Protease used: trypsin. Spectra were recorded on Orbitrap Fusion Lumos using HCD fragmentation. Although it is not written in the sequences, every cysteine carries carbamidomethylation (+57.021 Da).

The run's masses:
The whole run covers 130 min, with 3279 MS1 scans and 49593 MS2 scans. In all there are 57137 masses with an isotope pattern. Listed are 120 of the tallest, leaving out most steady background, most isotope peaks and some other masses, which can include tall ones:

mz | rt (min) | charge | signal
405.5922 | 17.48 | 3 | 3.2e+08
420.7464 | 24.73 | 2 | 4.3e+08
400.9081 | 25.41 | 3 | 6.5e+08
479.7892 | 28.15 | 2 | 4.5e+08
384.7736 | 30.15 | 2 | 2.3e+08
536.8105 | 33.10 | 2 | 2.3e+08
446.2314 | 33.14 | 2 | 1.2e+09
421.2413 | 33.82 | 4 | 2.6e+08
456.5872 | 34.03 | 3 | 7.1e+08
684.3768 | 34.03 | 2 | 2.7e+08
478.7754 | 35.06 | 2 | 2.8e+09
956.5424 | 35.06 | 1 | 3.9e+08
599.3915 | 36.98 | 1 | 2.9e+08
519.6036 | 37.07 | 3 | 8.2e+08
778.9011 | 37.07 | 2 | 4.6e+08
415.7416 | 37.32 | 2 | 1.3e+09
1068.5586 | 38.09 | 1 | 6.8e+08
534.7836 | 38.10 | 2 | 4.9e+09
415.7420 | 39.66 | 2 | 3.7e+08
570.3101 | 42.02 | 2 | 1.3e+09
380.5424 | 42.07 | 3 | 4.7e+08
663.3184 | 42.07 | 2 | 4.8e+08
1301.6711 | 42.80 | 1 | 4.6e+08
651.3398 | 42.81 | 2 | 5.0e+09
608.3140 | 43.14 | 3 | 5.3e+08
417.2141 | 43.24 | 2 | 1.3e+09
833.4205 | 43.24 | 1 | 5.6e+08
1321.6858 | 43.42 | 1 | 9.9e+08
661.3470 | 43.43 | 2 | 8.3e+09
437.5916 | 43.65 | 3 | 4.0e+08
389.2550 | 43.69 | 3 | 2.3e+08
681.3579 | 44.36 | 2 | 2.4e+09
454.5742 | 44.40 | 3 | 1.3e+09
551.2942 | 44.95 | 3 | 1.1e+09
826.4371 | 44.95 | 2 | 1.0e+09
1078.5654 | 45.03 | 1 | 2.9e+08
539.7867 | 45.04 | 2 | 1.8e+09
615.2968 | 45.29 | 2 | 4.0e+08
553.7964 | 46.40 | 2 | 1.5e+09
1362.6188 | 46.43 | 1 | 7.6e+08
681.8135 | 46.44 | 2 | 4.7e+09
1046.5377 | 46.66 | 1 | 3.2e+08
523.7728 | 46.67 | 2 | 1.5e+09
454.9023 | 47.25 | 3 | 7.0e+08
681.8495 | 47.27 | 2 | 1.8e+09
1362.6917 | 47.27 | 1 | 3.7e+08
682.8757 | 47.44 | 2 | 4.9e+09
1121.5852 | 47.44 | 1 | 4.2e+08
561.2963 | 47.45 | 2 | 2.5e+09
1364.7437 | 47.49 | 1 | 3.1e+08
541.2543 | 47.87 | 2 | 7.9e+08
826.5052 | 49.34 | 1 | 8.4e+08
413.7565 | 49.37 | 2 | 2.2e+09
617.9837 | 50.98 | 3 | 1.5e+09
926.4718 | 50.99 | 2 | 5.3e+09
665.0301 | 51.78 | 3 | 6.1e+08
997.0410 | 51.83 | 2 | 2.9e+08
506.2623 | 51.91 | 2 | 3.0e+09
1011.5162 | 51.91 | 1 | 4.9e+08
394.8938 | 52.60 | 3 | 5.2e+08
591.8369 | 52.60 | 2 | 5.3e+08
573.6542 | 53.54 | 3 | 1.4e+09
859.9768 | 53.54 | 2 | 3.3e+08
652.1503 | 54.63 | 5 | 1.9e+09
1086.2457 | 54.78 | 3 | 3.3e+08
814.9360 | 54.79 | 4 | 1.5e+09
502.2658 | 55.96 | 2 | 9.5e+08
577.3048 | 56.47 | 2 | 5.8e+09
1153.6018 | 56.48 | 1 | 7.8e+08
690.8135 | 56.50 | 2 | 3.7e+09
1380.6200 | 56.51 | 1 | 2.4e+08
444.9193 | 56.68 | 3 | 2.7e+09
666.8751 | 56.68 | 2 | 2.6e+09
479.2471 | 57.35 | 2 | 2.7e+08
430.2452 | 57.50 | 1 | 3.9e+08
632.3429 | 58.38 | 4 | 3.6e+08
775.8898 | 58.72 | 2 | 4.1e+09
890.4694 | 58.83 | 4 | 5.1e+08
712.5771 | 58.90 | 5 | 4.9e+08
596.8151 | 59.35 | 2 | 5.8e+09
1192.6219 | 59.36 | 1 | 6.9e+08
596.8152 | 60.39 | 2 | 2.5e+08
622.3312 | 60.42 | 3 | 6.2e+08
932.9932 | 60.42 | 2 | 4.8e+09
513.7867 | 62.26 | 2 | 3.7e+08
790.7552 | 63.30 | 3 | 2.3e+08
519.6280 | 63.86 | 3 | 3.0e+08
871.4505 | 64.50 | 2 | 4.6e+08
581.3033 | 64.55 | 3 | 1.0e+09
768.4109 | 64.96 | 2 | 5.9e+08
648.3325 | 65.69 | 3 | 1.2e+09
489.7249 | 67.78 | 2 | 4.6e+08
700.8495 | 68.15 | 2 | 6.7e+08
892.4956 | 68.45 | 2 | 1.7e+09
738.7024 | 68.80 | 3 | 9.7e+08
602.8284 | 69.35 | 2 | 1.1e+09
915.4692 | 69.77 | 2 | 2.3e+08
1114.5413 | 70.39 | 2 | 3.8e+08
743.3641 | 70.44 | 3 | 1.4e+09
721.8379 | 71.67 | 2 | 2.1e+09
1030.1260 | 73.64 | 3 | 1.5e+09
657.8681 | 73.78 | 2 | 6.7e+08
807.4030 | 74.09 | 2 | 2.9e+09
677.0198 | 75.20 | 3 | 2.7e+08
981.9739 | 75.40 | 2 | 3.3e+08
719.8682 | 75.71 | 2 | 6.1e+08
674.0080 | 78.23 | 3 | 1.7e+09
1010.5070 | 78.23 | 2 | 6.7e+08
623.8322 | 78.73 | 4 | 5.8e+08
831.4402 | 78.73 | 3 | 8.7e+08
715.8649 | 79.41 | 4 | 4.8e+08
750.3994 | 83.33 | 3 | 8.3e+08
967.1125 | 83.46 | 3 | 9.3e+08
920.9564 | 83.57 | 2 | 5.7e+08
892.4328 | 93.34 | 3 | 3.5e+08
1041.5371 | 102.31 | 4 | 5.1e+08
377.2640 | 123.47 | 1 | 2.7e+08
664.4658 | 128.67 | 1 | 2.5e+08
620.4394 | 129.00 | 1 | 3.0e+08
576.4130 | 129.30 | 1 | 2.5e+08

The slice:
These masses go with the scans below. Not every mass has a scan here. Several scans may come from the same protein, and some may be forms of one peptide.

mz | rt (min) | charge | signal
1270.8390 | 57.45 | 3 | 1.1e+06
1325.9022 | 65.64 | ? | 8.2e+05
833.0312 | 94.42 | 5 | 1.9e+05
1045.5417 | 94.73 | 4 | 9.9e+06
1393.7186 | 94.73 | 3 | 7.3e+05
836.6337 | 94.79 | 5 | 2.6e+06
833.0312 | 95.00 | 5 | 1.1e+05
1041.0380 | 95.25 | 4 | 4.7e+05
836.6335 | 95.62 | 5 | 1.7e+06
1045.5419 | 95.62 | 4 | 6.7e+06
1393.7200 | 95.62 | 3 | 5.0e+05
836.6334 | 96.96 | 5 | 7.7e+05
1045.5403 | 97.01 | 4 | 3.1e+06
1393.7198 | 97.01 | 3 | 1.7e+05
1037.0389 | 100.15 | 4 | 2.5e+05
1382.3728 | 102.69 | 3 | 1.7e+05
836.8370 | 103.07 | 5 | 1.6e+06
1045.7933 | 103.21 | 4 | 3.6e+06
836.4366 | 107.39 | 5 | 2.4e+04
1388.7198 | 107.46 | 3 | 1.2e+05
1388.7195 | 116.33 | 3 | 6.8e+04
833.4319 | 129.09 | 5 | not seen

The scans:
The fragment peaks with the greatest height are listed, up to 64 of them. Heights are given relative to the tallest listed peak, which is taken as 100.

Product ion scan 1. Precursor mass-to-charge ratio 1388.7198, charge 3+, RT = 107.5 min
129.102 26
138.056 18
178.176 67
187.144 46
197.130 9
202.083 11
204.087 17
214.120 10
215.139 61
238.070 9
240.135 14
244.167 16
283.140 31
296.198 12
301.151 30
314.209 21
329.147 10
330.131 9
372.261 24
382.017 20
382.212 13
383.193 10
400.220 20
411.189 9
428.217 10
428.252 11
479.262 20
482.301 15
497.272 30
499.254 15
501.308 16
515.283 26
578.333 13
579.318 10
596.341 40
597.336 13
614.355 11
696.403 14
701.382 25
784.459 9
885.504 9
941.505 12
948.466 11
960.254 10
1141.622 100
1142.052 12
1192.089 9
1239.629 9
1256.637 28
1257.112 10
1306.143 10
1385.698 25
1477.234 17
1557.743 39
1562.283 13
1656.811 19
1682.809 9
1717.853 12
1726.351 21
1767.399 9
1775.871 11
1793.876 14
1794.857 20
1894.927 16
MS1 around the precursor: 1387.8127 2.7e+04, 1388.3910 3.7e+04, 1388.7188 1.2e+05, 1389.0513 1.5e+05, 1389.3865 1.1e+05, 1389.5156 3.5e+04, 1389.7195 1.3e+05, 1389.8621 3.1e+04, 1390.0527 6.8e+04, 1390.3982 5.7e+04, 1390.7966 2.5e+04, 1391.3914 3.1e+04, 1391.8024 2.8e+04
Peak labels: 129.102 is y1-H2O | 187.144 is a2 | 197.130 is b2-H2O | 202.083 is internal NS | 214.120 is internal VN | 215.139 is b2 | 244.167 is y2 | 283.140 is internal VNS-H2O | 296.198 is b3-H2O | 301.151 is internal VNS | 314.209 is b3 | 329.147 is internal AQE | 330.131 is internal AEE | 372.261 is y3 | 400.220 is internal VNSV | 428.217 is internal VAQE | 428.252 is b4 | 497.272 is b5-H2O | 501.308 is y4 | 515.283 is b5 | 596.341 is b6-H2O | 614.355 is b6 | 696.403 is b7-NH3 | 701.382 is y6 | 784.459 is b8 | 885.504 is y8 | 1141.622 is y11 | 1142.052 is y22++ | 1239.629 is y12-NH3 | 1256.637 is y12 | 1385.698 is y13 | 1477.234 is y28++ | 1557.743 is y15 | 1562.283 is y30++ | 1656.811 is y16 | 1717.853 is y33-NH3++ | 1726.351 is y33++ | 1767.399 is y34-NH3++ | 1775.871 is y34++ | 1793.876 is y17 | 1894.927 is y18
Plausible peptides:
- TLVNSVVAQEAVTQ(+0.98)IVEVGTMVTHVGDEN(+0.98)GQAAIAEEKPK, 60%
- something unlisted, 40%

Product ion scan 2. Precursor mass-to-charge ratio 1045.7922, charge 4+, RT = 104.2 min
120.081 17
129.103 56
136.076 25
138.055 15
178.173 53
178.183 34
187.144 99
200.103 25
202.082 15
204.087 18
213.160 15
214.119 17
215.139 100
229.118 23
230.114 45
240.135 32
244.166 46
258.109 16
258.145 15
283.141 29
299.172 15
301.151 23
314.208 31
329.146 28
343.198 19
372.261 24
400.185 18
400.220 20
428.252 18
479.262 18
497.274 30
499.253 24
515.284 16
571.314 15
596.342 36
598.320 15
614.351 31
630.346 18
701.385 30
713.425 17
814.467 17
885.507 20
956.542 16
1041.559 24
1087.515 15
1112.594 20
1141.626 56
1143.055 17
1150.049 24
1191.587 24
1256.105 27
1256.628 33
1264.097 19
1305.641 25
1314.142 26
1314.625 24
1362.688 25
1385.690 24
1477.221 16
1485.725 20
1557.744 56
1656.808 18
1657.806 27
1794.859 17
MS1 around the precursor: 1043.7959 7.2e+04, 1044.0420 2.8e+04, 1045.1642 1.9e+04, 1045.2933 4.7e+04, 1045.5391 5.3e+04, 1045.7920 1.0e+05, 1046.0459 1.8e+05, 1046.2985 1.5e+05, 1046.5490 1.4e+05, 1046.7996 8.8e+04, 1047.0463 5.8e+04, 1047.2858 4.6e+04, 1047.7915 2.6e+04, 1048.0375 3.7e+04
Peak labels: 129.103 is y1-H2O | 187.144 is a2 | 200.103 is internal AQ | 202.082 is internal NS | 213.160 is internal LV | 214.119 is internal VN | 215.139 is b2 | 229.118 is internal VE | 230.114 is internal TQ | 240.135 is internal EK-H2O | 244.166 is y2 | 258.109 is internal QE | 258.145 is internal EK | 283.141 is internal VNS-H2O | 299.172 is internal VAQ | 301.151 is internal VNS | 314.208 is b3 | 329.146 is internal AQE | 343.198 is internal TQI | 372.261 is y3 | 400.185 is internal AQEA | 400.220 is internal VNSV | 428.252 is b4 | 497.274 is b5-H2O | 515.284 is b5 | 571.314 is y11++ | 596.342 is b6-H2O | 614.351 is b6 | 630.346 is y5 | 701.385 is y6 | 713.425 is b7 | 814.467 is y7 | 885.507 is y8 | 956.542 is y9 | 1041.559 is b10 | 1112.594 is b11 | 1141.626 is y11 | 1150.049 is y22++ | 1264.097 is y24++ | 1385.690 is y13 | 1557.744 is y15 | 1656.808 is y16 | 1657.806 is y16 isotope
Plausible peptides:
- TLVNSVVAQEAVTQIVEVGTM(+15.99)VTHVGDEN(+0.98)GQAAIAEEKPK isolated at M+1, 90%

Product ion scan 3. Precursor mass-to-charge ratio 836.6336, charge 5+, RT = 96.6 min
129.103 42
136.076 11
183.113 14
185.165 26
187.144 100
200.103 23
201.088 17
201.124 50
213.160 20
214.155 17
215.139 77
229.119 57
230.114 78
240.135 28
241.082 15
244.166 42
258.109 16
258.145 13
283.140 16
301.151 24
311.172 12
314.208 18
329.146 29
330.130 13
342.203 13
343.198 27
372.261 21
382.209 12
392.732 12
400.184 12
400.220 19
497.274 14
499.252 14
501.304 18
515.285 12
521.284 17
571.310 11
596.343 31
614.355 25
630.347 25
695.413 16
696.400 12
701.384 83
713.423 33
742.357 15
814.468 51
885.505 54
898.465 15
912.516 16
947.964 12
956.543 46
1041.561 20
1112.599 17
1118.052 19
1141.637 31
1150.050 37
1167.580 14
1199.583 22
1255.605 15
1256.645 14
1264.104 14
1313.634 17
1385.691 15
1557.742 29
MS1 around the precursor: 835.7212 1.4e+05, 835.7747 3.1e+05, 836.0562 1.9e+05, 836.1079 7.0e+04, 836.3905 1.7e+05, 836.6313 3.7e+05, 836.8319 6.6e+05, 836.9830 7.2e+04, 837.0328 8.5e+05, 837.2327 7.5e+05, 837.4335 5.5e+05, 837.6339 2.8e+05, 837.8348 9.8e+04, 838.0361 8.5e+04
Peak labels: 129.103 is y1-H2O | 183.113 is internal VT-H2O | 185.165 is internal LV-CO | 187.144 is a2 | 200.103 is internal AQ | 201.088 is internal EA | 201.124 is internal VT | 213.160 is internal LV | 215.139 is b2 | 229.119 is internal VE | 230.114 is internal TQ | 240.135 is internal EK-H2O | 244.166 is y2 | 258.109 is internal QE | 258.145 is internal EK | 283.140 is internal VNS-H2O | 301.151 is internal VNS | 314.208 is b3 | 329.146 is internal AQE | 330.130 is internal AEE | 342.203 is internal IVE | 343.198 is internal TQI | 372.261 is y3 | 400.184 is internal AQEA | 400.220 is internal VNSV | 497.274 is b5-H2O | 501.304 is y4 | 515.285 is b5 | 571.310 is y11++ | 596.343 is b6-H2O | 614.355 is b6 | 630.347 is y5 | 695.413 is b7-H2O | 696.400 is b7-NH3 | 701.384 is y6 | 713.423 is b7 | 742.357 is y14-NH3++ | 814.468 is y7 | 885.505 is y8 | 912.516 is b9 | 947.964 is y18++ | 956.543 is y9 | 1041.561 is b10 | 1112.599 is b11 | 1118.052 is y22-CH4SO++ | 1150.050 is y22++ | 1167.580 is y23-CH4SO++ | 1199.583 is y23++ | 1256.645 is y12 | 1264.104 is y24++ | 1313.634 is y25++ | 1385.691 is y13 | 1557.742 is y15
Plausible peptides:
- TLVNSVVAQEAVTQIVEVGTM(+15.99)VTHVGDEN(+0.98)GQAAIAEEKPK, 98%

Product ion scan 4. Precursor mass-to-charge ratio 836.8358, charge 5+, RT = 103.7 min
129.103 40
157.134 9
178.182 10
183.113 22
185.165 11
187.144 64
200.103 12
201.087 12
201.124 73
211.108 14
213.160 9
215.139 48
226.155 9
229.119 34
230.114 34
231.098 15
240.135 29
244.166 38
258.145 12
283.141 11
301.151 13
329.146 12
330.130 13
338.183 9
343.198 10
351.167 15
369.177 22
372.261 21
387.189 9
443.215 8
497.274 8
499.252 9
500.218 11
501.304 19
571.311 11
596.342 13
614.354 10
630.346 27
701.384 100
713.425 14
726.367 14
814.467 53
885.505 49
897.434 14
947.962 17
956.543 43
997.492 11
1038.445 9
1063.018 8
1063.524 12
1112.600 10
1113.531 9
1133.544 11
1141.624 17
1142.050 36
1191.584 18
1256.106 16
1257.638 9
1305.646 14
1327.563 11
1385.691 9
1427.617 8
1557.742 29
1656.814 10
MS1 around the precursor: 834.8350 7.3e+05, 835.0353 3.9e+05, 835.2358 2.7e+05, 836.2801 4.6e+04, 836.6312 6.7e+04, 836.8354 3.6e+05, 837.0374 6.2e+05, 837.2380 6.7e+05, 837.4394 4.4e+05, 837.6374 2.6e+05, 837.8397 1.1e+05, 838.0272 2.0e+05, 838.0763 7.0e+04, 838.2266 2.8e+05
Peak labels: 129.103 is y1-H2O | 183.113 is internal VT-H2O | 185.165 is internal LV-CO | 187.144 is a2 | 200.103 is internal AQ | 201.087 is internal EA | 201.124 is internal VT | 211.108 is internal VE-H2O | 213.160 is internal LV | 215.139 is b2 | 226.155 is y2-H2O | 229.119 is internal VE | 230.114 is internal TQ | 240.135 is internal EK-H2O | 244.166 is y2 | 258.145 is internal EK | 283.141 is internal VNS-H2O | 301.151 is internal VNS | 329.146 is internal AQE | 330.130 is internal AEE | 338.183 is internal VTH | 343.198 is internal TQI | 369.177 is internal EEK-H2O | 372.261 is y3 | 387.189 is internal EEK | 443.215 is internal IAEE | 497.274 is b5-H2O | 501.304 is y4 | 571.311 is y11++ | 596.342 is b6-H2O | 614.354 is b6 | 630.346 is y5 | 701.384 is y6 | 713.425 is b7 | 814.467 is y7 | 885.505 is y8 | 897.434 is y17++ | 947.962 is y18++ | 956.543 is y9 | 997.492 is y19++ | 1112.600 is b11 | 1141.624 is y11 | 1385.691 is y13 | 1557.742 is y15 | 1656.814 is y16
Plausible peptides:
- TLVNSVVAQEAVTQIVEVGTM(+15.99)VTHVGDEN(+0.98)GQAAIAEEKPK isolated at M+1, 90%

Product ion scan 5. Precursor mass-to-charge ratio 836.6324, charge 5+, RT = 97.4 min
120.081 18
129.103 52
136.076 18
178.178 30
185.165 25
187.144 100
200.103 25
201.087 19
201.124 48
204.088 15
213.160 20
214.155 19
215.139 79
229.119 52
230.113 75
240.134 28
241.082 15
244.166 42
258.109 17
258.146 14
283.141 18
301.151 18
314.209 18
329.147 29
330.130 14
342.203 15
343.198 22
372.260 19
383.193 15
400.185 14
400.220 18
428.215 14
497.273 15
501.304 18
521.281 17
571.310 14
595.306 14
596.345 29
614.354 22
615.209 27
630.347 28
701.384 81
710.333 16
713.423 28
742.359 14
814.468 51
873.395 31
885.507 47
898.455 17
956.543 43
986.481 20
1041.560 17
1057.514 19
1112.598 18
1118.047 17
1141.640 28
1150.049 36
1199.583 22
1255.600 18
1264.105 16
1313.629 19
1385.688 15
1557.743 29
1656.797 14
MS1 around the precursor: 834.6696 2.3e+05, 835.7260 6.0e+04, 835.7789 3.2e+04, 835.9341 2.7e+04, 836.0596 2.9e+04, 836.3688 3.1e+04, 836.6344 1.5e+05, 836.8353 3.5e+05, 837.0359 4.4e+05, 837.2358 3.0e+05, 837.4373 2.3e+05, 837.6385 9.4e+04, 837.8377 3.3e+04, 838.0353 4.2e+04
Same precursor as scan 3. The peaks in common include that scan's y9, y11++, y13, y15, y22++, y23++, y24++ and y25++.
Peak labels: 129.103 is y1-H2O | 185.165 is internal LV-CO | 187.144 is a2 | 200.103 is internal AQ | 201.087 is internal EA | 201.124 is internal VT | 213.160 is internal LV | 215.139 is b2 | 229.119 is internal VE | 230.113 is internal TQ | 240.134 is internal EK-H2O | 244.166 is y2 | 258.109 is internal QE | 258.146 is internal EK | 283.141 is internal VNS-H2O | 301.151 is internal VNS | 314.209 is b3 | 329.147 is internal AQE | 330.130 is internal AEE | 342.203 is internal IVE | 343.198 is internal TQI | 372.260 is y3 | 400.185 is internal AQEA | 400.220 is internal VNSV | 428.215 is internal VAQE | 497.273 is b5-H2O | 501.304 is y4 | 571.310 is y11++ | 596.345 is b6-H2O | 614.354 is b6 | 630.347 is y5 | 701.384 is y6 | 713.423 is b7 | 814.468 is y7 | 885.507 is y8 | 956.543 is y9 | 1041.560 is b10 | 1112.598 is b11 | 1118.047 is y22-CH4SO++ | 1150.049 is y22++ | 1199.583 is y23++ | 1255.600 is y24-NH3++ | 1264.105 is y24++ | 1313.629 is y25++ | 1385.688 is y13 | 1557.743 is y15 | 1656.797 is y16
Plausible peptides:
- TLVNSVVAQEAVTQIVEVGTM(+15.99)VTHVGDEN(+0.98)GQAAIAEEKPK, 95%

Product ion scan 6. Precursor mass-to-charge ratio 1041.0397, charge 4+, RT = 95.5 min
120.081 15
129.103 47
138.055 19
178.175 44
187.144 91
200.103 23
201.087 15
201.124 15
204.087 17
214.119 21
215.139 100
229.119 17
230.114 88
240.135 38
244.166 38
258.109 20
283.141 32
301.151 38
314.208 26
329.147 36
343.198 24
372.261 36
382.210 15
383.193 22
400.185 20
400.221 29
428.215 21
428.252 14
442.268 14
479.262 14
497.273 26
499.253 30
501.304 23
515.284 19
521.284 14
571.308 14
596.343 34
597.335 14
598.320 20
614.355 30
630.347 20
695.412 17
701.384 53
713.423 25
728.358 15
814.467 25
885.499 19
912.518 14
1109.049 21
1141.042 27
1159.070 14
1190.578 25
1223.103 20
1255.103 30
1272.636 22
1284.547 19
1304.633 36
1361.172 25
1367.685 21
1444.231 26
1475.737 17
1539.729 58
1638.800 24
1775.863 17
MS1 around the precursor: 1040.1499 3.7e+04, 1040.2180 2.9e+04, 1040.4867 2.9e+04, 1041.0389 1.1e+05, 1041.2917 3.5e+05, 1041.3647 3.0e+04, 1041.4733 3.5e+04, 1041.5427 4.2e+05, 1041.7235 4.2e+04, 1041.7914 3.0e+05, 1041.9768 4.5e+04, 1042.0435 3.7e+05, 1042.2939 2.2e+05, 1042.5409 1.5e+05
Compared with scan 5, the neutral mass is about 18.00 Da lighter. Shared peaks include that scan's b7, y2, y3, y4, y5, y6, y7 and y8. Moved by the same mass, divided by the ion's charge: scan 5's y13 to 1367.685, y15 to 1539.729, y16 to 1638.800, y22++ to 1141.042, y23++ to 1190.578.
Peak labels: 129.103 is y1-H2O | 187.144 is a2 | 200.103 is internal AQ | 201.087 is internal EA | 201.124 is internal VT | 214.119 is internal VN | 215.139 is b2 | 229.119 is internal VE | 230.114 is internal TQ | 244.166 is y2 | 258.109 is internal QE | 283.141 is internal VNS-H2O | 301.151 is internal VNS | 314.208 is b3 | 329.147 is internal AQE | 343.198 is internal TQI | 372.261 is y3 | 400.185 is internal AQEA | 400.221 is internal VNSV | 428.215 is internal VAQE | 428.252 is b4 | 442.268 is internal VTQI | 497.273 is b5-H2O | 501.304 is y4 | 515.284 is b5 | 596.343 is b6-H2O | 614.355 is b6 | 630.347 is y5 | 695.412 is b7-H2O | 701.384 is y6 | 713.423 is b7 | 814.467 is y7 | 885.499 is y8 | 912.518 is b9 | 1109.049 is y22-CH4SO++ | 1141.042 is y22++ | 1190.578 is y23++ | 1223.103 is y24-CH4SO++ | 1255.103 is y24++ | 1272.636 is y25-CH4SO++ | 1304.633 is y25++ | 1361.172 is y26++ | 1367.685 is y13 | 1475.737 is y28++ | 1539.729 is y15 | 1638.800 is y16 | 1775.863 is y17
Plausible peptides:
- TLVNSVVAQEAVTQIVEVGTM(+15.99)VTHVGDEN(-17.03)GQAAIAEEKPK, 50%
- TLVNSVVAQEAVTQIVEVGTM(+15.99)VTHVGDENGQ(-17.03)AAIAEEKPK, 20%
- something unlisted, 30%
Positional isomers that this scan does not fully resolve.

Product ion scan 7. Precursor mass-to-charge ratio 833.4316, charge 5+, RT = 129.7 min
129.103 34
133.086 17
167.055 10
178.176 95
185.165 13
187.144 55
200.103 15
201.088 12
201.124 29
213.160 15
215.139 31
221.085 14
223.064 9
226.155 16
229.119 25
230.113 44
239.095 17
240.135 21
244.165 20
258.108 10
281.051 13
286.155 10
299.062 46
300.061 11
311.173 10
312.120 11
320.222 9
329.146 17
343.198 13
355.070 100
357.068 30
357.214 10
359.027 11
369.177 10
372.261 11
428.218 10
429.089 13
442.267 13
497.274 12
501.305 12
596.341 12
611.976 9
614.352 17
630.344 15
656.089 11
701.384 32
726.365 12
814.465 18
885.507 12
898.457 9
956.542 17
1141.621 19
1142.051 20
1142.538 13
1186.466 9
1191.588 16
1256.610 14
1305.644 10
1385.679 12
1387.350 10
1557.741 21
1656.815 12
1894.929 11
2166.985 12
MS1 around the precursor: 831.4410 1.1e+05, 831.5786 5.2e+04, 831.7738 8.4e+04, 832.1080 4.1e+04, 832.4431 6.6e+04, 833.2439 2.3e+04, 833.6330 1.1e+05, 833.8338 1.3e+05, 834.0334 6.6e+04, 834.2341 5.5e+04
Against scan 5, this peptide measures about 16.00 Da lighter. The peaks in common include scan 5's y5, y6, y7, y8, y9, y13, y15 and y16. Shifted by that mass, divided by the ion's charge: that scan's y22++ to 1142.051, y23++ to 1191.588, y25++ to 1305.644.
Peak labels: 129.103 is y1-H2O | 187.144 is a2 | 215.139 is b2 | 226.155 is y2-H2O | 244.165 is y2 | 329.146 is internal AQE | 343.198 is internal TQI | 357.214 is internal SVVA | 372.261 is y3 | 428.218 is internal VAQE | 442.267 is internal VTQI | 497.274 is b5-H2O | 501.305 is y4 | 596.341 is b6-H2O | 614.352 is b6 | 630.344 is y5 | 701.384 is y6 | 814.465 is y7 | 885.507 is y8 | 956.542 is y9 | 1141.621 is y11 | 1142.051 is y22++ | 1191.588 is y23++ | 1305.644 is y25++ | 1385.679 is y13 | 1557.741 is y15 | 1656.815 is y16 | 1894.929 is y18
Plausible peptides:
- TLVNSVVAQEAVTQIVEVGTMVTHVGDEN(+0.98)GQAAIAEEKPK, 85%
- something unlisted, 15%

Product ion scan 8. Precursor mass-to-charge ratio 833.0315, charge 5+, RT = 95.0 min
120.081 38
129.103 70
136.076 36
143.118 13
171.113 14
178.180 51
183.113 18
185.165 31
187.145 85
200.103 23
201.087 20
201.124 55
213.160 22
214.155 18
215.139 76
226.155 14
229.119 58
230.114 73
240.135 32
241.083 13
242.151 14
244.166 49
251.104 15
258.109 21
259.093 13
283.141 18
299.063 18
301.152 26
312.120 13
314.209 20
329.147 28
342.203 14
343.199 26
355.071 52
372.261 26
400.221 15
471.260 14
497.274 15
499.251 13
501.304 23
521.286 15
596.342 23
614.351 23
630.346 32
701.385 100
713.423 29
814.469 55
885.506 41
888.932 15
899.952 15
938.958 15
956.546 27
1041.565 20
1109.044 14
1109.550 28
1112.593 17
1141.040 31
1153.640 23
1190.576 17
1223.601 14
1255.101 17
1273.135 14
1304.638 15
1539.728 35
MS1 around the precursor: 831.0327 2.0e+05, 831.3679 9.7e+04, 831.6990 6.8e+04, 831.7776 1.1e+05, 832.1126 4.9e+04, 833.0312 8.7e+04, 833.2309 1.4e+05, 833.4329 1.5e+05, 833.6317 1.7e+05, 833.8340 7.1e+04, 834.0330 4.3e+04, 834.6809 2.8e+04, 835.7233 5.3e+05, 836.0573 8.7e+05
Peak labels: 129.103 is y1-H2O | 143.118 is internal VA-CO | 171.113 is internal VA | 183.113 is internal VT-H2O | 185.165 is internal LV-CO | 187.145 is a2 | 200.103 is internal AQ | 201.087 is internal EA | 201.124 is internal VT | 213.160 is internal LV | 215.139 is b2 | 226.155 is y2-H2O | 229.119 is internal VE | 230.114 is internal TQ | 241.083 is internal EE-H2O | 242.151 is y4-H2O++ | 244.166 is y2 | 258.109 is internal QE | 259.093 is internal EE | 283.141 is internal VNS-H2O | 301.152 is internal VNS | 314.209 is b3 | 329.147 is internal AQE | 342.203 is internal IVE | 343.199 is internal TQI | 372.261 is y3 | 400.221 is internal VNSV | 497.274 is b5-H2O | 501.304 is y4 | 596.342 is b6-H2O | 614.351 is b6 | 630.346 is y5 | 701.385 is y6 | 713.423 is b7 | 814.469 is y7 | 885.506 is y8 | 938.958 is y18++ | 956.546 is y9 | 1041.565 is b10 | 1109.044 is y22-CH4SO++ | 1109.550 is y22-CH4SO++ isotope | 1112.593 is b11 | 1141.040 is y22++ | 1190.576 is y23++ | 1255.101 is y24++ | 1304.638 is y25++ | 1539.728 is y15
Plausible peptides:
- TLVNSVVAQEAVTQIVEVGTM(+15.99)VTHVGDEN(-17.03)GQAAIAEEKPK, 40%
- TLVNSVVAQEAVTQIVEVGTM(+15.99)VTHVGDENGQ(-17.03)AAIAEEKPK, 30%
- something unlisted, 30%
Positional isomers that this scan does not fully resolve.

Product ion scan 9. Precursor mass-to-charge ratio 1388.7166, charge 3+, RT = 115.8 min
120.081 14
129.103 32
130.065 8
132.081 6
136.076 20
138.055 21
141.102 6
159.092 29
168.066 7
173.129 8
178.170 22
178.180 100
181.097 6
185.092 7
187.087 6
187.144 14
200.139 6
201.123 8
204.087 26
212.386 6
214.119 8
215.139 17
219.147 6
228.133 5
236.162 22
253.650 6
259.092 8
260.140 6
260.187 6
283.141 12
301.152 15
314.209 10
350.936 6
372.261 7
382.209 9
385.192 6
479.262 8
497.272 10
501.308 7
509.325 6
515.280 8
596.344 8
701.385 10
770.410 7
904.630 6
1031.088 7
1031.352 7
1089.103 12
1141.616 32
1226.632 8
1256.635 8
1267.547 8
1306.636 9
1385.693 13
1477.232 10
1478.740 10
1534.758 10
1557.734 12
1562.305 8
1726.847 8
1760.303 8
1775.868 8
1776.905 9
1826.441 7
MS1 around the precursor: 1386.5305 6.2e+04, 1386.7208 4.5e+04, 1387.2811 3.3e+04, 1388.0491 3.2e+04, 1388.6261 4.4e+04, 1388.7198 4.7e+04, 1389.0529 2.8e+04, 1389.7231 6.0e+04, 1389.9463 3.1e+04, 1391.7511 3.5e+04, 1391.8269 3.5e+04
Relative to scan 7, this peptide measures about 1.01 Da heavier. Recurring here: scan 7's b2, y3, y4, y6, y11, y13 and y15.
Peak labels: 129.103 is y1-H2O | 187.144 is a2 | 215.139 is b2 | 283.141 is internal VNS-H2O | 301.152 is internal VNS | 314.209 is b3 | 372.261 is y3 | 497.272 is b5-H2O | 501.308 is y4 | 515.280 is b5 | 596.344 is b6-H2O | 701.385 is y6 | 1141.616 is y11 | 1256.635 is y12 | 1385.693 is y13 | 1477.232 is y28++ | 1557.734 is y15 | 1562.305 is y30++ | 1775.868 is y34++
Plausible peptides:
- TLVNSVVAQEAVTQ(+0.98)IVEVGTMVTHVGDEN(+0.98)GQAAIAEEKPK, 55%
- TLVNSVVAQEAVTQIVEVGTMVTHVGDEN(+0.98)GQAAIAEEKPK isolated at M+1, 20%
- something unlisted, 25%
Deamidation and a 13C precursor both add about 1 Da.

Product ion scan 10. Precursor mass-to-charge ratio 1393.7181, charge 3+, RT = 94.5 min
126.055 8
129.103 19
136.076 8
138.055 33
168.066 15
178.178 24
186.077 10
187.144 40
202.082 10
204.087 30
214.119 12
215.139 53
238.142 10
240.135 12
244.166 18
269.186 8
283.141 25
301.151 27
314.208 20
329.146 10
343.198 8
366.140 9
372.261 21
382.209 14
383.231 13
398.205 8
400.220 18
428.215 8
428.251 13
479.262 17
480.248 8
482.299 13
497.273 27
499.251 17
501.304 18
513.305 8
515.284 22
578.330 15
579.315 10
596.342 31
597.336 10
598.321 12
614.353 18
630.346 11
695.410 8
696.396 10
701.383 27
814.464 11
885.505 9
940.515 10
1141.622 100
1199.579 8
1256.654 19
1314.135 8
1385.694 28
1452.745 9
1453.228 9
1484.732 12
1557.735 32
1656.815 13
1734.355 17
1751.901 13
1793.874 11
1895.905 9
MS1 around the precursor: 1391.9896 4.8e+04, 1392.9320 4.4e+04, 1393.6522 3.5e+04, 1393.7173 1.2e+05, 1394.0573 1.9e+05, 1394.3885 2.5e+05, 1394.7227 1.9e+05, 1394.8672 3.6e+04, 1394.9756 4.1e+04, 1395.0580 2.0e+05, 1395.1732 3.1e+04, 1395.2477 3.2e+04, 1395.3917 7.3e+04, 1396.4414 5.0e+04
Same neutral mass as scan 3, at another charge, but 2 min earlier. Shared peaks include scan 3's y5, y6, y7, y8, y12, y13, y15 and y23++.
Peak labels: 129.103 is y1-H2O | 187.144 is a2 | 202.082 is internal NS | 214.119 is internal VN | 215.139 is b2 | 244.166 is y2 | 283.141 is internal VNS-H2O | 301.151 is internal VNS | 314.208 is b3 | 329.146 is internal AQE | 343.198 is internal TQI | 372.261 is y3 | 400.220 is internal VNSV | 428.215 is internal VAQE | 428.251 is b4 | 497.273 is b5-H2O | 501.304 is y4 | 515.284 is b5 | 596.342 is b6-H2O | 614.353 is b6 | 630.346 is y5 | 695.410 is b7-H2O | 696.396 is b7-NH3 | 701.383 is y6 | 814.464 is y7 | 885.505 is y8 | 1141.622 is y11 | 1199.579 is y23++ | 1256.654 is y12 | 1385.694 is y13 | 1453.228 is b28-H2O++ | 1484.732 is y28++ | 1557.735 is y15 | 1656.815 is y16 | 1793.874 is y17
Plausible peptides:
- TLVNSVVAQEAVTQIVEVGTM(+15.99)VTHVGDEN(+0.98)GQAAIAEEKPK, 98%

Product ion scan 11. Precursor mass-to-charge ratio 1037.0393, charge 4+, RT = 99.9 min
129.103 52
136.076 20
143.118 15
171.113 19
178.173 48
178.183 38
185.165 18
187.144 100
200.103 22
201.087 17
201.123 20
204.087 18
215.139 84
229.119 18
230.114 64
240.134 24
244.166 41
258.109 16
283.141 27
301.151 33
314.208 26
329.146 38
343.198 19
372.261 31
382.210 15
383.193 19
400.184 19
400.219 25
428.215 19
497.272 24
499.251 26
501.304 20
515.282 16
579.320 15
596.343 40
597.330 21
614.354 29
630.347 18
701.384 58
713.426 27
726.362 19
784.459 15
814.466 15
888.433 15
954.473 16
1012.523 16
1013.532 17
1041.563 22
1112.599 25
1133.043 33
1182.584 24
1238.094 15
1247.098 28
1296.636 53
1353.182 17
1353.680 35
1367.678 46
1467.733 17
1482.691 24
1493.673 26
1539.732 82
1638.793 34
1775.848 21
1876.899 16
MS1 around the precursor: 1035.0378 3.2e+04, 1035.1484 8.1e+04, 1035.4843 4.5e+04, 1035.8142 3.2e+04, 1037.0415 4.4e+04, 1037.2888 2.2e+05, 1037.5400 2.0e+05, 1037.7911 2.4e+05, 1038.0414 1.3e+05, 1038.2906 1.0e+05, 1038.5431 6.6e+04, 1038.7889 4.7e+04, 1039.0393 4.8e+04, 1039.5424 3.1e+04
Peak labels: 129.103 is y1-H2O | 143.118 is internal VA-CO | 171.113 is internal VA | 187.144 is a2 | 200.103 is internal AQ | 201.087 is internal EA | 201.123 is internal VT | 215.139 is b2 | 229.119 is internal VE | 230.114 is internal TQ | 244.166 is y2 | 258.109 is internal QE | 283.141 is internal VNS-H2O | 301.151 is internal VNS | 314.208 is b3 | 329.146 is internal AQE | 343.198 is internal TQI | 372.261 is y3 | 400.184 is internal AQEA | 400.219 is internal VNSV | 428.215 is internal VAQE | 497.272 is b5-H2O | 501.304 is y4 | 515.282 is b5 | 596.343 is b6-H2O | 597.330 is b6-NH3 | 614.354 is b6 | 630.347 is y5 | 701.384 is y6 | 713.426 is b7 | 784.459 is b8 | 814.466 is y7 | 888.433 is y17++ | 1041.563 is b10 | 1112.599 is b11 | 1133.043 is y22++ | 1182.584 is y23++ | 1238.094 is y24-H2O++ | 1247.098 is y24++ | 1296.636 is y25++ | 1353.182 is y26++ | 1353.680 is y26++ isotope | 1367.678 is y13 | 1467.733 is y28++ | 1482.691 is y14 | 1539.732 is y15 | 1638.793 is y16 | 1775.848 is y17 | 1876.899 is y18
Plausible peptides:
- TLVNSVVAQEAVTQIVEVGTMVTHVGDEN(-17.03)GQAAIAEEKPK, 40%
- TLVNSVVAQEAVTQIVEVGTMVTHVGDENGQ(-17.03)AAIAEEKPK, 30%
- something unlisted, 30%
Positional isomers that this scan does not fully resolve.

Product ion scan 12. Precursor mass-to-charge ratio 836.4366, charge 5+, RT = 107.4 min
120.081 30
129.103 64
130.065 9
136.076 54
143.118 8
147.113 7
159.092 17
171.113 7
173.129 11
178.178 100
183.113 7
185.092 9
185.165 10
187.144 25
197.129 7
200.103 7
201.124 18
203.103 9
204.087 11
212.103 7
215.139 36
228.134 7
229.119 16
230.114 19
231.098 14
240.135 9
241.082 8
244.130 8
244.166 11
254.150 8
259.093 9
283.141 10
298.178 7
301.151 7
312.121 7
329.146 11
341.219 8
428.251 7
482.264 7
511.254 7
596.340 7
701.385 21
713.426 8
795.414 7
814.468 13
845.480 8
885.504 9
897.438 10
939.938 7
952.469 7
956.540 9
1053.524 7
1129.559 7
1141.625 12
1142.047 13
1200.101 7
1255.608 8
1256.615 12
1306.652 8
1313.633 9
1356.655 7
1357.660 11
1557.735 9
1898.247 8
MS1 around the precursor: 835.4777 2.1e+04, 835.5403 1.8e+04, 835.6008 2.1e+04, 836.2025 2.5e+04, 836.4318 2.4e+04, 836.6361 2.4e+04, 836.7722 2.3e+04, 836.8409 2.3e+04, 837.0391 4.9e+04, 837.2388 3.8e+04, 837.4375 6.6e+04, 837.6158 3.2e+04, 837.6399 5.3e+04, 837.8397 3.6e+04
Compared with scan 5, this peptide measures about 0.98 Da lighter. Recurring here: that scan's b2, b7, y2, y6, y7, y8 and y9.
Peak labels: 129.103 is y1-H2O | 147.113 is y1 | 187.144 is a2 | 197.129 is b2-H2O | 215.139 is b2 | 244.166 is y2 | 283.141 is internal VNS-H2O | 301.151 is internal VNS | 329.146 is internal AQE | 341.219 is internal QIV | 428.251 is b4 | 596.340 is b6-H2O | 701.385 is y6 | 713.426 is b7 | 814.468 is y7 | 885.504 is y8 | 956.540 is y9 | 1141.625 is y11
Plausible peptides:
- TLVNSVVAQEAVTQIVEVGTM(+15.99)VTHVGDENGQAAIAEEKPK, 90%

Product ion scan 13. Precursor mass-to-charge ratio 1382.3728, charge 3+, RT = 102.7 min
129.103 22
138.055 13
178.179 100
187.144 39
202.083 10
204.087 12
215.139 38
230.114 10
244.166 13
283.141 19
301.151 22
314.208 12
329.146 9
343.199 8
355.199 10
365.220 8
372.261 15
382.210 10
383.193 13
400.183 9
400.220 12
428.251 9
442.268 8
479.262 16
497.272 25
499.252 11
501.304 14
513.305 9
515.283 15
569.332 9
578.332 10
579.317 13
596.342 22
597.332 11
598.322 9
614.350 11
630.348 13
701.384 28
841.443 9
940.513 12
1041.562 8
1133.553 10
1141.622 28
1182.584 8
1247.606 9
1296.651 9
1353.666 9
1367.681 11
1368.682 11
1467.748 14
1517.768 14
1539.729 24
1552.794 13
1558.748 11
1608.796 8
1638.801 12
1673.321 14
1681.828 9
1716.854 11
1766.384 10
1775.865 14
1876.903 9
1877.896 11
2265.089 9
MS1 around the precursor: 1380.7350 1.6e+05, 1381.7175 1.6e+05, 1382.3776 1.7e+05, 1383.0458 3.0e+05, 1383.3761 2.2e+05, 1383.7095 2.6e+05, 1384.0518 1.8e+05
Relative to scan 7, the neutral mass is about 18.03 Da lighter. The peaks in common include that scan's b2, b6, y2, y3, y4, y5, y6 and y11. Moved by the same mass, divided by the ion's charge: scan 7's y13 to 1367.681, y15 to 1539.729, y16 to 1638.801, y18 to 1876.903, y23++ to 1182.584.
Peak labels: 129.103 is y1-H2O | 187.144 is a2 | 202.083 is internal NS | 215.139 is b2 | 230.114 is internal TQ | 244.166 is y2 | 283.141 is internal VNS-H2O | 301.151 is internal VNS | 314.208 is b3 | 329.146 is internal AQE | 343.199 is internal TQI | 355.199 is internal EKP | 372.261 is y3 | 400.183 is internal AQEA | 400.220 is internal VNSV | 428.251 is b4 | 442.268 is internal VTQI | 497.272 is b5-H2O | 501.304 is y4 | 515.283 is b5 | 596.342 is b6-H2O | 614.350 is b6 | 630.348 is y5 | 701.384 is y6 | 1041.562 is b10 | 1141.622 is y11 | 1182.584 is y23++ | 1367.681 is y13 | 1368.682 is y13 isotope | 1539.729 is y15 | 1552.794 is y30++ | 1608.796 is y31-NH3++ | 1638.801 is y16 | 1716.854 is y33++ | 1766.384 is y34++ | 1775.865 is y17 | 1876.903 is y18 | 1877.896 is y18 isotope | 2265.089 is y22
Plausible peptides:
- TLVNSVVAQEAVTQIVEVGTMVTHVGDEN(-17.03)GQAAIAEEKPK, 70%
- something unlisted, 30%

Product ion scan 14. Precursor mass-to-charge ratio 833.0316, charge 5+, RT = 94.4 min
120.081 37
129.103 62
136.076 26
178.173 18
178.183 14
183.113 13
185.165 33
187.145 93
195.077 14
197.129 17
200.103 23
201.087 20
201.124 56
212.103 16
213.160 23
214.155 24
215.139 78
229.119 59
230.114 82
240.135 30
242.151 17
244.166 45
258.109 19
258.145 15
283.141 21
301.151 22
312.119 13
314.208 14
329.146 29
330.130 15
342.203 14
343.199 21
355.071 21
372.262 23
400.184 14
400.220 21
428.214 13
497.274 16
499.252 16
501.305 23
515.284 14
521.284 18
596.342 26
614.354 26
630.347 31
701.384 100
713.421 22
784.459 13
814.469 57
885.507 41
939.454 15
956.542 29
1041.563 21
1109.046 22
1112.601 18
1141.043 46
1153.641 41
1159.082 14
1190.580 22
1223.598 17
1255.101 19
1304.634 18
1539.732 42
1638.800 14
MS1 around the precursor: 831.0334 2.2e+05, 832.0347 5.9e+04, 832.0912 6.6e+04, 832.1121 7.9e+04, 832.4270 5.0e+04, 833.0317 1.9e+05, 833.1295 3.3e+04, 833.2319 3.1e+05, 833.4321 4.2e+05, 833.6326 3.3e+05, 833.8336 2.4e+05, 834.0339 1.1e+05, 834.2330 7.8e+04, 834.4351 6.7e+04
Peak labels: 129.103 is y1-H2O | 183.113 is internal VT-H2O | 185.165 is internal LV-CO | 187.145 is a2 | 197.129 is b2-H2O | 200.103 is internal AQ | 201.087 is internal EA | 201.124 is internal VT | 212.103 is internal TQ-H2O | 213.160 is internal LV | 215.139 is b2 | 229.119 is internal VE | 230.114 is internal TQ | 240.135 is internal EK-H2O | 242.151 is y4-H2O++ | 244.166 is y2 | 258.109 is internal QE | 258.145 is internal EK | 283.141 is internal VNS-H2O | 301.151 is internal VNS | 312.119 is internal AEE-H2O | 314.208 is b3 | 329.146 is internal AQE | 330.130 is internal AEE | 342.203 is internal IVE | 343.199 is internal TQI | 372.262 is y3 | 400.184 is internal AQEA | 400.220 is internal VNSV | 428.214 is internal VAQE | 497.274 is b5-H2O | 501.305 is y4 | 515.284 is b5 | 596.342 is b6-H2O | 614.354 is b6 | 630.347 is y5 | 701.384 is y6 | 713.421 is b7 | 784.459 is b8 | 814.469 is y7 | 885.507 is y8 | 956.542 is y9 | 1041.563 is b10 | 1109.046 is y22-CH4SO++ | 1112.601 is b11 | 1141.043 is y22++ | 1190.580 is y23++ | 1255.101 is y24++ | 1304.634 is y25++ | 1539.732 is y15 | 1638.800 is y16
Plausible peptides:
- TLVNSVVAQEAVTQIVEVGTM(+15.99)VTHVGDEN(-17.03)GQAAIAEEKPK, 40%
- TLVNSVVAQEAVTQIVEVGTM(+15.99)VTHVGDENGQ(-17.03)AAIAEEKPK, 30%
- something unlisted, 30%
Positional isomers that this scan does not fully resolve.

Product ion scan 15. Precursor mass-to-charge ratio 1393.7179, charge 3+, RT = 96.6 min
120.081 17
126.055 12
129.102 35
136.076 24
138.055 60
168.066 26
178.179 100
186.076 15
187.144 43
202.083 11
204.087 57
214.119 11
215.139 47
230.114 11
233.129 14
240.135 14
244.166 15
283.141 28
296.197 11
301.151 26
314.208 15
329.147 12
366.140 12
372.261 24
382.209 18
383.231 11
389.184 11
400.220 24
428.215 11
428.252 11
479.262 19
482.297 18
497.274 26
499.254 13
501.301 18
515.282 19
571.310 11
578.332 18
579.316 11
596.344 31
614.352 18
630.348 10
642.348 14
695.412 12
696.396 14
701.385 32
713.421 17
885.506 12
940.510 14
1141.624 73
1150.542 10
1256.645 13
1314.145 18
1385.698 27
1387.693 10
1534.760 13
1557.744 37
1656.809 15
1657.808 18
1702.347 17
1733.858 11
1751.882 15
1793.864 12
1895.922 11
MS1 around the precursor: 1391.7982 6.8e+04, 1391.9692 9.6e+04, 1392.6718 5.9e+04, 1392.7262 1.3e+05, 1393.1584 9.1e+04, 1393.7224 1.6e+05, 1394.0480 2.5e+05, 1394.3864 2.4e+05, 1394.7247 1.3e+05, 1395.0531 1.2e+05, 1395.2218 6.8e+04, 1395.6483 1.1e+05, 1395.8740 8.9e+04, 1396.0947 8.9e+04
Same neutral mass as scan 3, at another charge and at about the same time. The peaks in common include scan 3's y4, y5, y6, y8, y11++, y12, y13 and y15.
Peak labels: 129.102 is y1-H2O | 187.144 is a2 | 202.083 is internal NS | 214.119 is internal VN | 215.139 is b2 | 230.114 is internal TQ | 244.166 is y2 | 283.141 is internal VNS-H2O | 296.197 is b3-H2O | 301.151 is internal VNS | 314.208 is b3 | 329.147 is internal AQE | 372.261 is y3 | 400.220 is internal VNSV | 428.215 is internal VAQE | 428.252 is b4 | 497.274 is b5-H2O | 501.301 is y4 | 515.282 is b5 | 571.310 is y11++ | 596.344 is b6-H2O | 614.352 is b6 | 630.348 is y5 | 695.412 is b7-H2O | 696.396 is b7-NH3 | 701.385 is y6 | 713.421 is b7 | 885.506 is y8 | 1141.624 is y11 | 1256.645 is y12 | 1385.698 is y13 | 1557.744 is y15 | 1656.809 is y16 | 1657.808 is y16 isotope | 1733.858 is y33++ | 1793.864 is y17 | 1895.922 is b37-NH3++
Plausible peptides:
- TLVNSVVAQEAVTQIVEVGTM(+15.99)VTHVGDEN(+0.98)GQAAIAEEKPK, 90%

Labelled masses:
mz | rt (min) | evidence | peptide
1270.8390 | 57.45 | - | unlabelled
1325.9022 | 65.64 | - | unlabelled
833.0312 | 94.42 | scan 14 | TLVNSVVAQEAVTQIVEVGTM(+15.99)VTHVGDEN(-17.03)GQAAIAEEKPK (only a guess)
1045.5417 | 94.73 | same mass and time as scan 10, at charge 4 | TLVNSVVAQEAVTQIVEVGTM(+15.99)VTHVGDEN(+0.98)GQAAIAEEKPK
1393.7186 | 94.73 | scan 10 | TLVNSVVAQEAVTQIVEVGTM(+15.99)VTHVGDEN(+0.98)GQAAIAEEKPK
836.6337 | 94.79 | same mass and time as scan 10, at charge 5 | TLVNSVVAQEAVTQIVEVGTM(+15.99)VTHVGDEN(+0.98)GQAAIAEEKPK
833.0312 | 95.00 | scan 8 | TLVNSVVAQEAVTQIVEVGTM(+15.99)VTHVGDEN(-17.03)GQAAIAEEKPK (only a guess)
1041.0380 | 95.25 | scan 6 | TLVNSVVAQEAVTQIVEVGTM(+15.99)VTHVGDEN(-17.03)GQAAIAEEKPK (uncertain)
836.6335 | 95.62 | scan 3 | TLVNSVVAQEAVTQIVEVGTM(+15.99)VTHVGDEN(+0.98)GQAAIAEEKPK
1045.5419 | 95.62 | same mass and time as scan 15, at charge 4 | TLVNSVVAQEAVTQIVEVGTM(+15.99)VTHVGDEN(+0.98)GQAAIAEEKPK
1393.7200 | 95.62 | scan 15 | TLVNSVVAQEAVTQIVEVGTM(+15.99)VTHVGDEN(+0.98)GQAAIAEEKPK
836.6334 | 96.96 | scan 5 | TLVNSVVAQEAVTQIVEVGTM(+15.99)VTHVGDEN(+0.98)GQAAIAEEKPK
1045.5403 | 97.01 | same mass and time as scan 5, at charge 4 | TLVNSVVAQEAVTQIVEVGTM(+15.99)VTHVGDEN(+0.98)GQAAIAEEKPK
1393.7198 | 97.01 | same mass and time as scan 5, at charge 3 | TLVNSVVAQEAVTQIVEVGTM(+15.99)VTHVGDEN(+0.98)GQAAIAEEKPK
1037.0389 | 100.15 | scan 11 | TLVNSVVAQEAVTQIVEVGTMVTHVGDEN(-17.03)GQAAIAEEKPK (only a guess)
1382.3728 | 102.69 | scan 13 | TLVNSVVAQEAVTQIVEVGTMVTHVGDEN(-17.03)GQAAIAEEKPK (uncertain)
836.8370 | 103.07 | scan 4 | TLVNSVVAQEAVTQIVEVGTM(+15.99)VTHVGDEN(+0.98)GQAAIAEEKPK isolated at M+1
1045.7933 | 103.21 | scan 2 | TLVNSVVAQEAVTQIVEVGTM(+15.99)VTHVGDEN(+0.98)GQAAIAEEKPK isolated at M+1
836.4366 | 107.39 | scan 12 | TLVNSVVAQEAVTQIVEVGTM(+15.99)VTHVGDENGQAAIAEEKPK
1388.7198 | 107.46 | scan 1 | TLVNSVVAQEAVTQ(+0.98)IVEVGTMVTHVGDEN(+0.98)GQAAIAEEKPK (uncertain)
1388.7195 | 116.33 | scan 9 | TLVNSVVAQEAVTQ(+0.98)IVEVGTMVTHVGDEN(+0.98)GQAAIAEEKPK (uncertain)
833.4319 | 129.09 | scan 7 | TLVNSVVAQEAVTQIVEVGTMVTHVGDEN(+0.98)GQAAIAEEKPK